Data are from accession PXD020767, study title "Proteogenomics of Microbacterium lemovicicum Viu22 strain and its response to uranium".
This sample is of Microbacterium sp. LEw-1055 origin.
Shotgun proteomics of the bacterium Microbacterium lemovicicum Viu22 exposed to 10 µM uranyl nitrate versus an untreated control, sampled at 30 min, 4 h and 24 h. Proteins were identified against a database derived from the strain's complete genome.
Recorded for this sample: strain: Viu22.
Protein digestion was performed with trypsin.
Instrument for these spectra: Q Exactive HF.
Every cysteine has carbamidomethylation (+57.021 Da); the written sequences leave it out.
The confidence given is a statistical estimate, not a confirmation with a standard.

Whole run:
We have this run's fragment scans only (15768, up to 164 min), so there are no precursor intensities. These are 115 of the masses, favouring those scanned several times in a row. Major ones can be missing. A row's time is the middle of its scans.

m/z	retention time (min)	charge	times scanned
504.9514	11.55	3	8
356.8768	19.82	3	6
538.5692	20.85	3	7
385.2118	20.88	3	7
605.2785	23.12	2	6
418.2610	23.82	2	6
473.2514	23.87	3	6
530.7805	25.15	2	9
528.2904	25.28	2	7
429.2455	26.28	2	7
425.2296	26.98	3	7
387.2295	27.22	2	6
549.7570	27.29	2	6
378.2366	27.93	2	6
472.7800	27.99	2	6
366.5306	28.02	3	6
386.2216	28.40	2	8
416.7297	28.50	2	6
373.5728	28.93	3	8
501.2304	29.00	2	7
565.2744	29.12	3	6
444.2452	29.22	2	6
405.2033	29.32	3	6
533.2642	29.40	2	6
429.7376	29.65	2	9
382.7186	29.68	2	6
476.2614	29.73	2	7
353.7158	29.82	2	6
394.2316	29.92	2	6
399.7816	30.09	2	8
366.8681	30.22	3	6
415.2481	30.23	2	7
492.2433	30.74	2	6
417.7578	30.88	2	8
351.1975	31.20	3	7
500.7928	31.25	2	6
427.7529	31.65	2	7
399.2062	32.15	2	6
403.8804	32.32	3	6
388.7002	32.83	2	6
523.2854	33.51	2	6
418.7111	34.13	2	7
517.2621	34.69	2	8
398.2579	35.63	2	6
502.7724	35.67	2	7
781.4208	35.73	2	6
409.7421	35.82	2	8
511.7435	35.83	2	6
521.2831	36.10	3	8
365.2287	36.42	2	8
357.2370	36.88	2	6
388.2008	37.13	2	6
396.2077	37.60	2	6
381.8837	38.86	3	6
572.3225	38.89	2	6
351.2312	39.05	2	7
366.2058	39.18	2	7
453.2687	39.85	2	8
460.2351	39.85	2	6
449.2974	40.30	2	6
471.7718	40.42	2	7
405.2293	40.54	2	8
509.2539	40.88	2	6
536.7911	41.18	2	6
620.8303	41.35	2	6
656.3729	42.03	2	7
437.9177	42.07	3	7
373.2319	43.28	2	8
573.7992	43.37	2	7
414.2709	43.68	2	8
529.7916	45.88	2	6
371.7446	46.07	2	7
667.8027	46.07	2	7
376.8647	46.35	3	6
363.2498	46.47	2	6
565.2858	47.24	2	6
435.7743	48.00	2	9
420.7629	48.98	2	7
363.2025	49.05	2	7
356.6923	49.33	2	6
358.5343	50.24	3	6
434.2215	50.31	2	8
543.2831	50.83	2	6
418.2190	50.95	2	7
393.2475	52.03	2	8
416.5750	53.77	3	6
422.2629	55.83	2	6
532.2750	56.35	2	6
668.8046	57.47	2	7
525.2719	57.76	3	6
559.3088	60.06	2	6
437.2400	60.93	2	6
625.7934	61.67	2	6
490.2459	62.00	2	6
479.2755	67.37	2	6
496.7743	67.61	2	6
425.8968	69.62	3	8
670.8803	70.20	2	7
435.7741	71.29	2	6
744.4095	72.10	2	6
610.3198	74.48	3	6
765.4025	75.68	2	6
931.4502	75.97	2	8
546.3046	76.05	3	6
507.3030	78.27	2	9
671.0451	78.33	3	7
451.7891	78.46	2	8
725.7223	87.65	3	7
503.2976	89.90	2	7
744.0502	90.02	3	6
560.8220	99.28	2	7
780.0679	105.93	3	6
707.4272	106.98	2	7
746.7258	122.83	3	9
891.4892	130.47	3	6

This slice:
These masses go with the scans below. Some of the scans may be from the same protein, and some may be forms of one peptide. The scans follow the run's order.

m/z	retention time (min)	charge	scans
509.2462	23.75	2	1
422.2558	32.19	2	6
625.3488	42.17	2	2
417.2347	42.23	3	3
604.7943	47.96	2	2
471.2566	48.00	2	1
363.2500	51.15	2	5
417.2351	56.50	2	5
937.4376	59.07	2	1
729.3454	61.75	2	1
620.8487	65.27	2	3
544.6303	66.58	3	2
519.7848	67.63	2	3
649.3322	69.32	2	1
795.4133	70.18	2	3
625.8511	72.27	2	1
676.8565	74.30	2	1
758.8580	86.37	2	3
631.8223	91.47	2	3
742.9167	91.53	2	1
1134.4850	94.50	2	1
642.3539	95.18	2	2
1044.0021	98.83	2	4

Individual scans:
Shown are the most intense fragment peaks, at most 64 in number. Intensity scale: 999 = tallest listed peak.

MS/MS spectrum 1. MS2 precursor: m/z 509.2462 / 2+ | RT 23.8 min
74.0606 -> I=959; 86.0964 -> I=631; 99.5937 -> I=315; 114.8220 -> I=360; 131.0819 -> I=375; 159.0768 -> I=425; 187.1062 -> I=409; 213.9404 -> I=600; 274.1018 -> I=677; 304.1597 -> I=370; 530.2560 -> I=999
Ranked matches: {"TGDLTPEER": "99%"}
Peak identities: 74.0606 is a1 | 86.0964 is immonium L/I | 131.0819 is a2 | 159.0768 is b2 | 274.1018 is b3 | 304.1597 is y2 | 530.2560 is y4

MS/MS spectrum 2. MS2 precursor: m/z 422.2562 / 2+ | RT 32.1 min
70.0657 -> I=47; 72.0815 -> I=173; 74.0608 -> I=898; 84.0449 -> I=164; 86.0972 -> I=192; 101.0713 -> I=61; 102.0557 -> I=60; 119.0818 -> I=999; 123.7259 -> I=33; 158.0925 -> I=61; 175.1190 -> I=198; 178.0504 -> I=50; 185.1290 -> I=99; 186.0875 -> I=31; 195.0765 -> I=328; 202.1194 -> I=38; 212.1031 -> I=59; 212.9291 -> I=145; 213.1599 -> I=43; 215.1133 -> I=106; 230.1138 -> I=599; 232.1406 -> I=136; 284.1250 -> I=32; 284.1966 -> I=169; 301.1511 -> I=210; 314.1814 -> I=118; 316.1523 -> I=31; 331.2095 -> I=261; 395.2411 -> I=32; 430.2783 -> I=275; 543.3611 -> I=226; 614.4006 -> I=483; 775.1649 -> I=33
Ranked matches: {"TQALVVGR": "99%"}
Peak identities: 72.0815 is immonium V | 74.0608 is a1 | 84.0449 is immonium Q-17 | 86.0972 is immonium L/I | 101.0713 is immonium Q | 158.0925 is y1-17 | 175.1190 is y1 | 185.1290 is int AL | 202.1194 is a2 | 212.1031 is b2-18 | 213.1599 is int LV | 215.1133 is y2-17 | 230.1138 is b2 | 232.1406 is y2 | 284.1250 is b3-17 | 284.1966 is int ALV | 301.1511 is b3 | 314.1814 is y3-17 | 331.2095 is y3 | 430.2783 is y4 | 543.3611 is y5 | 614.4006 is y6

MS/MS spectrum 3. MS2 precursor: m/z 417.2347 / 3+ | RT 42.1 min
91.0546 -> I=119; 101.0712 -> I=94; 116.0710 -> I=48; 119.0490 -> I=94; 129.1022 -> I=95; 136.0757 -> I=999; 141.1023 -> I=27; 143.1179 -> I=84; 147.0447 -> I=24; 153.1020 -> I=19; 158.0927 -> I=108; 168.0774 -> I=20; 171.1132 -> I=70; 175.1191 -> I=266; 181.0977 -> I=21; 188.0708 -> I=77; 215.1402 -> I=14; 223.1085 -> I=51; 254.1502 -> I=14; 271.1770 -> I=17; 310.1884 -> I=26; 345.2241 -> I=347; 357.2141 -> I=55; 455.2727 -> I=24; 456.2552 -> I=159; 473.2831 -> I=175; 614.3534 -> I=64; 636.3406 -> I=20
Ranked matches: {"KVEIGSYQGIR": "99%"}
Peak identities: 101.0712 is immonium Q | 136.0757 is immonium Y | 143.1179 is int IG-28 | 158.0927 is y1-17 | 171.1132 is int IG | 175.1191 is y1 | 271.1770 is y2-17 | 345.2241 is y3 | 357.2141 is b3 | 455.2727 is y4-18 | 456.2552 is y4-17 | 473.2831 is y4 | 614.3534 is b6 | 636.3406 is y5

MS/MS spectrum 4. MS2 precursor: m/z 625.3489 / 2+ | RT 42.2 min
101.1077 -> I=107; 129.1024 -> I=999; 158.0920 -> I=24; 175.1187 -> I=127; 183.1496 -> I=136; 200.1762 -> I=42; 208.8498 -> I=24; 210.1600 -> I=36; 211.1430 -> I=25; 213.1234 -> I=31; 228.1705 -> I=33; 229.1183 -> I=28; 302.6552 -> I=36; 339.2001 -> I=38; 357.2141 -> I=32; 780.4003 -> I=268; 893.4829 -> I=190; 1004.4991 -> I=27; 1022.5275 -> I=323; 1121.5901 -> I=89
Ranked matches: {"KVEIGSYQGIR": "99%"}
Peak identities: 101.1077 is a1 | 158.0920 is y1-17 | 175.1187 is y1 | 200.1762 is a2 | 210.1600 is b2-18 | 211.1430 is b2-17 | 228.1705 is b2 | 229.1183 is int VE | 339.2001 is b3-18 | 357.2141 is b3 | 780.4003 is y7 | 893.4829 is y8 | 1022.5275 is y9 | 1121.5901 is y10

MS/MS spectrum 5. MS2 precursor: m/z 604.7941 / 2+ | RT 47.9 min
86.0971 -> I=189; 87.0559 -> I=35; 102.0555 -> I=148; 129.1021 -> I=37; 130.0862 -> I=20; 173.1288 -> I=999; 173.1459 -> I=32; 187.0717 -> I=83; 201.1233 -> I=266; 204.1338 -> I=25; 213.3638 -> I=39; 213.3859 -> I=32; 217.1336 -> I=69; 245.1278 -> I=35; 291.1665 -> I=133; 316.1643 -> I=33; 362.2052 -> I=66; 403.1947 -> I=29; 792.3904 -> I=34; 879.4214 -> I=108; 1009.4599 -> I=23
Ranked matches: {"SLESGEPFASGK": "99%"}
Peak identities: 86.0971 is immonium L/I | 102.0555 is immonium E | 129.1021 is y1-18 | 130.0862 is y1-17 | 173.1288 is a2 | 187.0717 is int GE | 201.1233 is b2 | 204.1338 is y2 | 217.1336 is int PF-28 | 245.1278 is int PF | 291.1665 is y3 | 316.1643 is int PFA | 362.2052 is y4 | 403.1947 is int PFAS | 792.3904 is y8 | 879.4214 is y9

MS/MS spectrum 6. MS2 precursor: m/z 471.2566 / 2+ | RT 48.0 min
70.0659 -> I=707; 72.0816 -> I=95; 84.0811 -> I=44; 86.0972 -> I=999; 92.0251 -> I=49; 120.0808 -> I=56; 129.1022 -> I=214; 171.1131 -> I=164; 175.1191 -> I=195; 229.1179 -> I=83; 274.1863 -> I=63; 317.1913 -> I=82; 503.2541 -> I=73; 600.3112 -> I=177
Ranked matches: {"LDLPADAAR": "99%"}
Peak identities: 70.0659 is immonium P | 86.0972 is immonium L/I | 175.1191 is y1 | 229.1179 is b2 | 317.1913 is y3 | 503.2541 is y5 | 600.3112 is y6

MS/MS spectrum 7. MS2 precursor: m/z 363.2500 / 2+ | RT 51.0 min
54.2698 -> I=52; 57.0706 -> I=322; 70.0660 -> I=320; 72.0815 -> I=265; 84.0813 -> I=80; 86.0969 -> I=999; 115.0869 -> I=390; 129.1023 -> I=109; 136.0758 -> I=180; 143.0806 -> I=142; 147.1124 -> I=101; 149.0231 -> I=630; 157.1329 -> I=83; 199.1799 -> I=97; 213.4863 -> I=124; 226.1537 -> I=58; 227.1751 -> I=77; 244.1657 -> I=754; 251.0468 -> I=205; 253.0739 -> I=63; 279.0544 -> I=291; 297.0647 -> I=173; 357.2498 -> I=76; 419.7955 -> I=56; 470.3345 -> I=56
Ranked matches: {"AAILLPK": "99%"}
Protein: Elongation factor 4 (lepA, A0AAJ5VDQ4, Microbacterium maritypicum)
Peak identities: 70.0660 is immonium P | 84.0813 is immonium K-17 | 86.0969 is immonium L/I | 115.0869 is a2 | 129.1023 is y1-18 | 143.0806 is b2 | 147.1124 is y1 | 199.1799 is int IL-28 | 226.1537 is y2-18 | 227.1751 is int IL | 244.1657 is y2 | 357.2498 is y3 | 470.3345 is y4

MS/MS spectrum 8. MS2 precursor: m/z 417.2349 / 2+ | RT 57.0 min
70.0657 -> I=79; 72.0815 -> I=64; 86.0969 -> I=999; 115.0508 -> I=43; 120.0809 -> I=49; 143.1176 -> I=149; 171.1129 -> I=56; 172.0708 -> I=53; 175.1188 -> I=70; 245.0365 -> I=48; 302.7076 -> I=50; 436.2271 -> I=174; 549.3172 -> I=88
Ranked matches: {"GGGLLFNR": "99%"}
Peak identities: 86.0969 is immonium L/I | 115.0508 is b2 | 120.0809 is immonium F | 143.1176 is int GL-28 | 171.1129 is int GL | 172.0708 is b3 | 175.1188 is y1 | 436.2271 is y3 | 549.3172 is y4

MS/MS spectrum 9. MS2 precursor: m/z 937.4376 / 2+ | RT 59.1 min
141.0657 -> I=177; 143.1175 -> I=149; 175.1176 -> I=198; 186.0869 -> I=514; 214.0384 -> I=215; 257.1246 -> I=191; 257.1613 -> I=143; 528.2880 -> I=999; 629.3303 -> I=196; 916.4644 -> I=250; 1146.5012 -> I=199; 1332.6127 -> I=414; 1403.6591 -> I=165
Ranked matches: {"GGAVADASVDDTWTPQQR": "90%"}
Peak identities: 175.1176 is y1 | 186.0869 is b3 | 257.1246 is int QQ | 528.2880 is y4 | 629.3303 is y5 | 916.4644 is y7 | 1146.5012 is y9 | 1332.6127 is y11 | 1403.6591 is y12

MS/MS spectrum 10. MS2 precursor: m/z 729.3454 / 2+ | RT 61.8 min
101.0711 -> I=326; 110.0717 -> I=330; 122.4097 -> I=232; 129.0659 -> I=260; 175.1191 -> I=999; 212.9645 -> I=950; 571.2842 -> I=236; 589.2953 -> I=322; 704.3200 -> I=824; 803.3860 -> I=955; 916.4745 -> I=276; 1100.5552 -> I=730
Ranked matches: {"GADGGPSLVDEAVDR": "99%"}
Peak identities: 101.0711 is a2 | 129.0659 is b2 | 175.1191 is y1 | 571.2842 is y5-18 | 589.2953 is y5 | 704.3200 is y6 | 803.3860 is y7 | 916.4745 is y8 | 1100.5552 is y10

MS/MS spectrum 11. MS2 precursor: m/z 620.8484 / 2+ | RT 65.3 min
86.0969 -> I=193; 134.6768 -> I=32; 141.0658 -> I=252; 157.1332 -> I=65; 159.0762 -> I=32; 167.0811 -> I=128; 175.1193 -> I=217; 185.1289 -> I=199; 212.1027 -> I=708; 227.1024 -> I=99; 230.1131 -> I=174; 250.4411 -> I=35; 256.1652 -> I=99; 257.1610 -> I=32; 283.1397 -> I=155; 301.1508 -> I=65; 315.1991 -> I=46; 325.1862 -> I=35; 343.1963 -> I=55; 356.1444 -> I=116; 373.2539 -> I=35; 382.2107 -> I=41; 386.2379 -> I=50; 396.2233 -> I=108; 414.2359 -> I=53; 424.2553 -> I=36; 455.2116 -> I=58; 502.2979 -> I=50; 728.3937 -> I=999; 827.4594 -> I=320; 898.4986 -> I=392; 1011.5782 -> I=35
Ranked matches: {"GTALAVPEEVVR": "99%"}
Peak identities: 86.0969 is immonium L/I | 141.0658 is b2-18 | 157.1332 is int AL-28 | 159.0762 is b2 | 175.1193 is y1 | 185.1289 is int AL | 212.1027 is b3-18 | 227.1024 is int PE | 230.1131 is b3 | 256.1652 is int ALA | 257.1610 is y2-17 | 325.1862 is b4-18 | 343.1963 is b4 | 356.1444 is int PEE | 373.2539 is y3 | 386.2379 is a5 | 396.2233 is b5-18 | 414.2359 is b5 | 455.2116 is int VPEE | 502.2979 is y4 | 728.3937 is y6 | 827.4594 is y7 | 898.4986 is y8 | 1011.5782 is y9

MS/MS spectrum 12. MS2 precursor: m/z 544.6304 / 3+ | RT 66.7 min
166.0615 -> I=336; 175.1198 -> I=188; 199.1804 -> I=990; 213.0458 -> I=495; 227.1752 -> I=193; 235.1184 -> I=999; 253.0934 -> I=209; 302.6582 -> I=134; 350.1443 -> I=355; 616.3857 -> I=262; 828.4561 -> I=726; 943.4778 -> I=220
Ranked matches: {"LIEVPHDPDTNIIR": "90%"}
Peak identities: 175.1198 is y1 | 199.1804 is a2 | 227.1752 is b2 | 235.1184 is int PH | 253.0934 is int HD | 350.1443 is int PHD | 616.3857 is y5 | 828.4561 is y7 | 943.4778 is y8

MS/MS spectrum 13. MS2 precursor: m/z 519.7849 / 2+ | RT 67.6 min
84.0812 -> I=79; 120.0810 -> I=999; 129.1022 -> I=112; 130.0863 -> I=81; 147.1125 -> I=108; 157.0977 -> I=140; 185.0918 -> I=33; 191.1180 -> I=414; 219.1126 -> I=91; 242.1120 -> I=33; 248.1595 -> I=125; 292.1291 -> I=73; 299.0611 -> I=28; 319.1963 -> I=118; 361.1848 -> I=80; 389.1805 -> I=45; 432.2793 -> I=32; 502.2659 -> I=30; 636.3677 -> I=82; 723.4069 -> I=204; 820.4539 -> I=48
Ranked matches: {"FAPSGFLATK": "99%"}
Peak identities: 84.0812 is immonium K-17 | 120.0810 is immonium F | 129.1022 is y1-18 | 130.0863 is y1-17 | 147.1125 is y1 | 157.0977 is int PS-28 | 185.0918 is int PS | 191.1180 is a2 | 219.1126 is b2 | 242.1120 is int PSG | 248.1595 is y2 | 292.1291 is int SGF | 319.1963 is y3 | 389.1805 is int PSGF | 432.2793 is y4 | 502.2659 is int PSGFL | 636.3677 is y6 | 723.4069 is y7 | 820.4539 is y8

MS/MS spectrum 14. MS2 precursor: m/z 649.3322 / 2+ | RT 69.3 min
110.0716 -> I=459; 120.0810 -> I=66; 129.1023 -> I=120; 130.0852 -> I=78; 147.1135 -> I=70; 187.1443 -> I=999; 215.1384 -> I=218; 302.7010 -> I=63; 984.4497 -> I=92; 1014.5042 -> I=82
Ranked matches: {"LTVFFADHGYK": "90%"}
Protein: ATP-dependent DNA helicase RecQ (recQ, A0A4Y3QJY1, Microbacterium testaceum)
Peak identities: 110.0716 is immonium H | 120.0810 is immonium F | 129.1023 is y1-18 | 130.0852 is y1-17 | 147.1135 is y1 | 187.1443 is a2 | 215.1384 is b2 | 984.4497 is y8

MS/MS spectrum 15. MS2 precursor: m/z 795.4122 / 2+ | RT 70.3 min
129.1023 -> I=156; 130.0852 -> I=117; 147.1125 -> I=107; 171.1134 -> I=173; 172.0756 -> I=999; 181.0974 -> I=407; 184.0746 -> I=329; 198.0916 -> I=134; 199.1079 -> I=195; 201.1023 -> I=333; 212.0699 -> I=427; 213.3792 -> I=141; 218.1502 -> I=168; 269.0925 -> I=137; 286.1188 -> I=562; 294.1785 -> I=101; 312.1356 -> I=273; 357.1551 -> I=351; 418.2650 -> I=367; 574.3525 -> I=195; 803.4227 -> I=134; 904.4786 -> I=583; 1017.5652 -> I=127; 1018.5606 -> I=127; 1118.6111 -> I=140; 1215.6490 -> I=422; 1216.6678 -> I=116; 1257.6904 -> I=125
Ranked matches: no reliable match

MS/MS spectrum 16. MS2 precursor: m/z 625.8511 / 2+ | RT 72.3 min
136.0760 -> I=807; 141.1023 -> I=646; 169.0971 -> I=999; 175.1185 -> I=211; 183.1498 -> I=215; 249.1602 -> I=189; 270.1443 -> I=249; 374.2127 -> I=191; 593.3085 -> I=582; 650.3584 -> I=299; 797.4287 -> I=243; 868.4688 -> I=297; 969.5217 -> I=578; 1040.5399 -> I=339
Ranked matches: {"IPATAFYIAQR": "99%"}
Protein: RNA methyltransferase (NS220_08590, A0A147EX59, Microbacterium testaceum)
Peak identities: 136.0760 is immonium Y | 141.1023 is int PA-28 | 169.0971 is int PA | 175.1185 is y1 | 183.1498 is a2 | 270.1443 is int PAT | 374.2127 is y3 | 650.3584 is y5 | 797.4287 is y6 | 868.4688 is y7 | 969.5217 is y8 | 1040.5399 is y9

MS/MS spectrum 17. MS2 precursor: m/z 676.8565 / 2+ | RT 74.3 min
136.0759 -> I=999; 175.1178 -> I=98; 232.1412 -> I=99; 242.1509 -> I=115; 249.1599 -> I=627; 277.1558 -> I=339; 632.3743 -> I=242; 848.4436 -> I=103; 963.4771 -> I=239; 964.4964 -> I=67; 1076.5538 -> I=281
Ranked matches: {"YLLDTDVTTVGR": "99%"}
Protein: FHA domain-containing protein (NMQ05_07060, A0ACD4B9E2, Microbacterium maritypicum)
Peak identities: 136.0759 is immonium Y | 175.1178 is y1 | 232.1412 is y2 | 249.1599 is a2 | 277.1558 is b2 | 632.3743 is y6 | 848.4436 is y8 | 963.4771 is y9 | 1076.5538 is y10

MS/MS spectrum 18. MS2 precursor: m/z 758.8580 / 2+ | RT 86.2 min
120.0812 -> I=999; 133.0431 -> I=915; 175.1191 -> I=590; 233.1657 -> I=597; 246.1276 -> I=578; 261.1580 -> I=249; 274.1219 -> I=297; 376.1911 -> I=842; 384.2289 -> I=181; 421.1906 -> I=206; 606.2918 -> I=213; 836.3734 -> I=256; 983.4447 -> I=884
Ranked matches: {"FLCIFTESGDTAR": "99%"}
Peak identities: 120.0812 is immonium F | 133.0431 is immonium C(cam) | 175.1191 is y1 | 233.1657 is a2 | 246.1276 is int LC-28 | 261.1580 is b2 | 274.1219 is int LC | 421.1906 is b3 | 606.2918 is y6 | 836.3734 is y8 | 983.4447 is y9

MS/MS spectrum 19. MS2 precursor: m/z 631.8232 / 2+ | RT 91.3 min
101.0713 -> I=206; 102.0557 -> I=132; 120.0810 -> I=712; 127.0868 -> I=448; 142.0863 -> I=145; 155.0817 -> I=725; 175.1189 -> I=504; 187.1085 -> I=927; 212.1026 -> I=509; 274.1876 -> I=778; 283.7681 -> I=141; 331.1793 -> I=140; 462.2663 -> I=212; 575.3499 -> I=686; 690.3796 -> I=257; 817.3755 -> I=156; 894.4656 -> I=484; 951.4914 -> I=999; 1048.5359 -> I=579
Ranked matches: {"DVPGGFDLSSLR": "99%"}
Peak identities: 120.0810 is immonium F | 127.0868 is int PG-28 | 155.0817 is int PG | 175.1189 is y1 | 187.1085 is a2 | 212.1026 is int PGG | 462.2663 is y4 | 575.3499 is y5 | 690.3796 is y6 | 894.4656 is y8 | 951.4914 is y9 | 1048.5359 is y10

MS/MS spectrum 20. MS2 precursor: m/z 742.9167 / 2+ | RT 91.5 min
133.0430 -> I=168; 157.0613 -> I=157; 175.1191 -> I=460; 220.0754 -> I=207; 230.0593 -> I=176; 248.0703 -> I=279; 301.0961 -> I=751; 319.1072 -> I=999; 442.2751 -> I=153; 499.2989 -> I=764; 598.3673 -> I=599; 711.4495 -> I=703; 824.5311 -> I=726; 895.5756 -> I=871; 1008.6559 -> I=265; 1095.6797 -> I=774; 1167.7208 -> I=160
Ranked matches: {"CSAASLAILVGPVAR": "99%"}
Peak identities: 133.0430 is a1 | 175.1191 is y1 | 220.0754 is a2 | 230.0593 is b2-18 | 248.0703 is b2 | 301.0961 is b3-18 | 319.1072 is b3 | 442.2751 is y4 | 499.2989 is y5 | 598.3673 is y6 | 711.4495 is y7 | 824.5311 is y8 | 895.5756 is y9 | 1008.6559 is y10 | 1095.6797 is y11

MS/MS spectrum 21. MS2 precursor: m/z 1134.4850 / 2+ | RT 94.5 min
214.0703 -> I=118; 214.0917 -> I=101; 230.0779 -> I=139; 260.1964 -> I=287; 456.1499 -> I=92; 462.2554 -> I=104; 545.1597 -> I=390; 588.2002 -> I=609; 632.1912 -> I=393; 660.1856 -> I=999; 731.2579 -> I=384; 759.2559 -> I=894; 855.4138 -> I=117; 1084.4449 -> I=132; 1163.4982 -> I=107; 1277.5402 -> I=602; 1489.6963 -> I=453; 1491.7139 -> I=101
Ranked matches: unassigned

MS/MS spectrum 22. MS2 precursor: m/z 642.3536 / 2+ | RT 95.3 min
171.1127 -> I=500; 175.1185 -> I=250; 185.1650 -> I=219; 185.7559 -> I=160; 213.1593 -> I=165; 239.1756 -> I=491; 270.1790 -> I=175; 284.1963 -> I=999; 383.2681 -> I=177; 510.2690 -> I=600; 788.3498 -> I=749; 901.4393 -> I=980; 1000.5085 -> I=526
Ranked matches: {"IGLVIYDTFSR": "99%"}
Peak identities: 171.1127 is b2 | 175.1185 is y1 | 185.1650 is int LV-28 | 213.1593 is int LV | 270.1790 is int GLV | 284.1963 is b3 | 383.2681 is b4 | 510.2690 is y4 | 788.3498 is y6 | 901.4393 is y7 | 1000.5085 is y8

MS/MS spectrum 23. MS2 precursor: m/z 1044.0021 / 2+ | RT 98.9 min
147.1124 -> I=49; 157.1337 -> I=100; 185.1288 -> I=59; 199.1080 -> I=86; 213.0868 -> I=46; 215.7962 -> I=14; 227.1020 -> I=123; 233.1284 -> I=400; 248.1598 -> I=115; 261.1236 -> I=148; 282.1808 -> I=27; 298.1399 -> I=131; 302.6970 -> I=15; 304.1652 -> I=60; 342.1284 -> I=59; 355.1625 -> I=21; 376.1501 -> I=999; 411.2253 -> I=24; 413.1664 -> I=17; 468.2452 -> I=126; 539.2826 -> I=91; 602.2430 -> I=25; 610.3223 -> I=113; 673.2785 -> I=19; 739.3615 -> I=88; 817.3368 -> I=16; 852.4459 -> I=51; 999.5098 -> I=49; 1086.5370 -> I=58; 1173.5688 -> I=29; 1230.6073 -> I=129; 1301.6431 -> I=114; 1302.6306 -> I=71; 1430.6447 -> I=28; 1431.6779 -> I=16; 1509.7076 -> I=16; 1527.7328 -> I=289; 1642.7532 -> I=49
Ranked matches: {"ALPYDPEAGSSFLEAAGYTK": "99%"}
Peak identities: 147.1124 is y1 | 157.1337 is a2 | 185.1288 is b2 | 199.1080 is int PE-28 | 213.0868 is int DP | 227.1020 is int PE | 233.1284 is int PY-28 | 248.1598 is y2 | 261.1236 is int PY | 282.1808 is b3 | 298.1399 is int PEA | 342.1284 is int DPE | 355.1625 is int PEAG | 376.1501 is int PYD | 411.2253 is y3 | 413.1664 is int DPEA | 468.2452 is y4 | 539.2826 is y5 | 602.2430 is int PYDPE | 610.3223 is y6 | 673.2785 is int PYDPEA | 739.3615 is y7 | 852.4459 is y8 | 999.5098 is y9 | 1086.5370 is y10 | 1173.5688 is y11 | 1230.6073 is y12 | 1301.6431 is y13 | 1509.7076 is y15-18 | 1527.7328 is y15 | 1642.7532 is y16

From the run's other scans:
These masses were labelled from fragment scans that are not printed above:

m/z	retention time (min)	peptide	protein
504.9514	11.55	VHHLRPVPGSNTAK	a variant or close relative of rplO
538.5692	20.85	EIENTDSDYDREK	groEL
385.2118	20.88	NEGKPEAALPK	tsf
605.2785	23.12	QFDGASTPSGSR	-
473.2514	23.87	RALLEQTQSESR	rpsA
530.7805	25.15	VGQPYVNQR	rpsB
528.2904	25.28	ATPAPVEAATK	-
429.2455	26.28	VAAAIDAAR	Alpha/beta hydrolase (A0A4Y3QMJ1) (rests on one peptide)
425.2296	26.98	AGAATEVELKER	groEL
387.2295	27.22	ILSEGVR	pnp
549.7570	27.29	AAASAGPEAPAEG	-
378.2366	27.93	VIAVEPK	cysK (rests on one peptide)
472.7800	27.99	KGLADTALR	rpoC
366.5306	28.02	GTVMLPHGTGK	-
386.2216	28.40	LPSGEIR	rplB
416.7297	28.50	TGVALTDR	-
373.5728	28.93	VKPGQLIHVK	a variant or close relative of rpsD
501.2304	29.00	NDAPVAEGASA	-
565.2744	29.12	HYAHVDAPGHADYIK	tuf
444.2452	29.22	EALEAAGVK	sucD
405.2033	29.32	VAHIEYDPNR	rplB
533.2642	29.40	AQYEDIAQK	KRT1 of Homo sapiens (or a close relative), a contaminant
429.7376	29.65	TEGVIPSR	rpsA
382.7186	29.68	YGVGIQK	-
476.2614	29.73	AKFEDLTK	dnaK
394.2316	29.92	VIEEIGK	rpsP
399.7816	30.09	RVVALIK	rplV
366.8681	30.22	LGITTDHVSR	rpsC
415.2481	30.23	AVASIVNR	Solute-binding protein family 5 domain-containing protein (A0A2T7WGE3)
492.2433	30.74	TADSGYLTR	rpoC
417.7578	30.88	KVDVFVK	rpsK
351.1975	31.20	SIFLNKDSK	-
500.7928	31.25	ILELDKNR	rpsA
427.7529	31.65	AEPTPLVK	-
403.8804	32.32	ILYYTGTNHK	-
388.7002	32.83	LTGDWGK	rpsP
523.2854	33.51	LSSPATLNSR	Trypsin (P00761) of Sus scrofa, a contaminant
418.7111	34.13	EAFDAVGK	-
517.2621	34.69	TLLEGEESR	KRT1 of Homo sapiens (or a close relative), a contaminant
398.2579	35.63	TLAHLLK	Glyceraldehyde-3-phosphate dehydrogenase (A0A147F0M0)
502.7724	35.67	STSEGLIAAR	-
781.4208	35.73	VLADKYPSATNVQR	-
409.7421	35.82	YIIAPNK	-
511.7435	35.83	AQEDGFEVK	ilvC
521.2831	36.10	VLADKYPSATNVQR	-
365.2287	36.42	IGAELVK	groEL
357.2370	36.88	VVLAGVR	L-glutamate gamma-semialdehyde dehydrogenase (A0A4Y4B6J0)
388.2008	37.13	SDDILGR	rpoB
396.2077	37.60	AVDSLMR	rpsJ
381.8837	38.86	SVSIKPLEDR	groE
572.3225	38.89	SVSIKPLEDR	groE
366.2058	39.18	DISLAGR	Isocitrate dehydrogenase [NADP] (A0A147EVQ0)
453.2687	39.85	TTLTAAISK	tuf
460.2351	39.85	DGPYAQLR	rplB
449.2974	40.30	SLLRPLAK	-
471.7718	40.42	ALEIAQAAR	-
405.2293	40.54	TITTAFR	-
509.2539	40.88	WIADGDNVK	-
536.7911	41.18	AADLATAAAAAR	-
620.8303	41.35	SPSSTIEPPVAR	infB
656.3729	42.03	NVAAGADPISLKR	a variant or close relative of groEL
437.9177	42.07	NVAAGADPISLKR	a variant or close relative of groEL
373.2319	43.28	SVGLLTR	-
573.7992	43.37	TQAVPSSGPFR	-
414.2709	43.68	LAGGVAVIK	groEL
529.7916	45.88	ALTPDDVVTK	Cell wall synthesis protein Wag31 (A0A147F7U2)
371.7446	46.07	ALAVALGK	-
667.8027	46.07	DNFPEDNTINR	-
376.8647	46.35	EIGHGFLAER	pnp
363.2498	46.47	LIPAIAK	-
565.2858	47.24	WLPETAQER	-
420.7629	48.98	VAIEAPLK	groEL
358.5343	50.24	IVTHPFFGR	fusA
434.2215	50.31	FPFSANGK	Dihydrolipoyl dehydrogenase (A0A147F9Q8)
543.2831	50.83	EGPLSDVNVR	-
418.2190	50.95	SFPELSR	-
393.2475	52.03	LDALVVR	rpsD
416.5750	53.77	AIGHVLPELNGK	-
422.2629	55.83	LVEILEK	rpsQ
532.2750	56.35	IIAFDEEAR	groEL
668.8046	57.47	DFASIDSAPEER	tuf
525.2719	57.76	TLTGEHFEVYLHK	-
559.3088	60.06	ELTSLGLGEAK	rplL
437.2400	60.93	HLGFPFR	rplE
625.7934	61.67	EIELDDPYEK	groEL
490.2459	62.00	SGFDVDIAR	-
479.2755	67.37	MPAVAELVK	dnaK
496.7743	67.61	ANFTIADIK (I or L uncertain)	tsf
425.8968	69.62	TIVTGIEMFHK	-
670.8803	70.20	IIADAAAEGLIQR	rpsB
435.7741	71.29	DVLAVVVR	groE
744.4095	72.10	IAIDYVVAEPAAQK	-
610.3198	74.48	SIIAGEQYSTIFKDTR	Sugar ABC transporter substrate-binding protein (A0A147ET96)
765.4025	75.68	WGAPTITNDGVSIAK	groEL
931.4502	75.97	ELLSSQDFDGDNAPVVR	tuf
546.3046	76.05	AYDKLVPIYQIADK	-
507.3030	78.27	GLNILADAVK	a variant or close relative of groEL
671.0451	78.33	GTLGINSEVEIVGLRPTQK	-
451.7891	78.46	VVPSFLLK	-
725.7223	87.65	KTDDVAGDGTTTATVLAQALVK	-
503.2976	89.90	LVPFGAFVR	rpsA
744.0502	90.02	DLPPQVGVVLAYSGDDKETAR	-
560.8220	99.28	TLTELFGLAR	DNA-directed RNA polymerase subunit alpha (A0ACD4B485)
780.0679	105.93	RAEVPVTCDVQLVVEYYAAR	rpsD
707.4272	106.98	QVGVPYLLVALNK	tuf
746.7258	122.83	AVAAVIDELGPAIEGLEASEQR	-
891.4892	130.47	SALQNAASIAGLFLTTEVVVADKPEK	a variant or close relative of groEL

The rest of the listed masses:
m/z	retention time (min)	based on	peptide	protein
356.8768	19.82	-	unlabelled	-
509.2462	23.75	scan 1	TGDLTPEER	-
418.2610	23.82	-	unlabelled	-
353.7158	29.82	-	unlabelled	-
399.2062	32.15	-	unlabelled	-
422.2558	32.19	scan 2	TQALVVGR	-
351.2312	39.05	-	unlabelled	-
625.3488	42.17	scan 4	KVEIGSYQGIR	-
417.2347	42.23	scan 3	KVEIGSYQGIR	-
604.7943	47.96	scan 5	SLESGEPFASGK	-
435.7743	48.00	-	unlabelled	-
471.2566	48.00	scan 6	LDLPADAAR	-
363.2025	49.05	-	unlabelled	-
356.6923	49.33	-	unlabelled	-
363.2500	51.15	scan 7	AAILLPK	lepA
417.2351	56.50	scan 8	GGGLLFNR	-
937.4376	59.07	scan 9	GGAVADASVDDTWTPQQR	-
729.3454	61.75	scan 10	GADGGPSLVDEAVDR	-
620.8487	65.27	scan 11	GTALAVPEEVVR	-
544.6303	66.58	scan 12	LIEVPHDPDTNIIR	-
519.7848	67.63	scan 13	FAPSGFLATK	-
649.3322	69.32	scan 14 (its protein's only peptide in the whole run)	LTVFFADHGYK	recQ (rests on one peptide)
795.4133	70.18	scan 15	unlabelled	-
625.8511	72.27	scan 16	IPATAFYIAQR	RNA methyltransferase (A0A147EX59)
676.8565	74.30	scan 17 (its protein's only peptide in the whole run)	YLLDTDVTTVGR	FHA domain-containing protein (A0ACD4B9E2) (rests on one peptide)
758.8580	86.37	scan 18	FLCIFTESGDTAR	-
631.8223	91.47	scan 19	DVPGGFDLSSLR	-
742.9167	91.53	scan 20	CSAASLAILVGPVAR	-
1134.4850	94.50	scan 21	unlabelled	-
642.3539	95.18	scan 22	IGLVIYDTFSR	-
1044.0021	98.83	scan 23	ALPYDPEAGSSFLEAAGYTK	-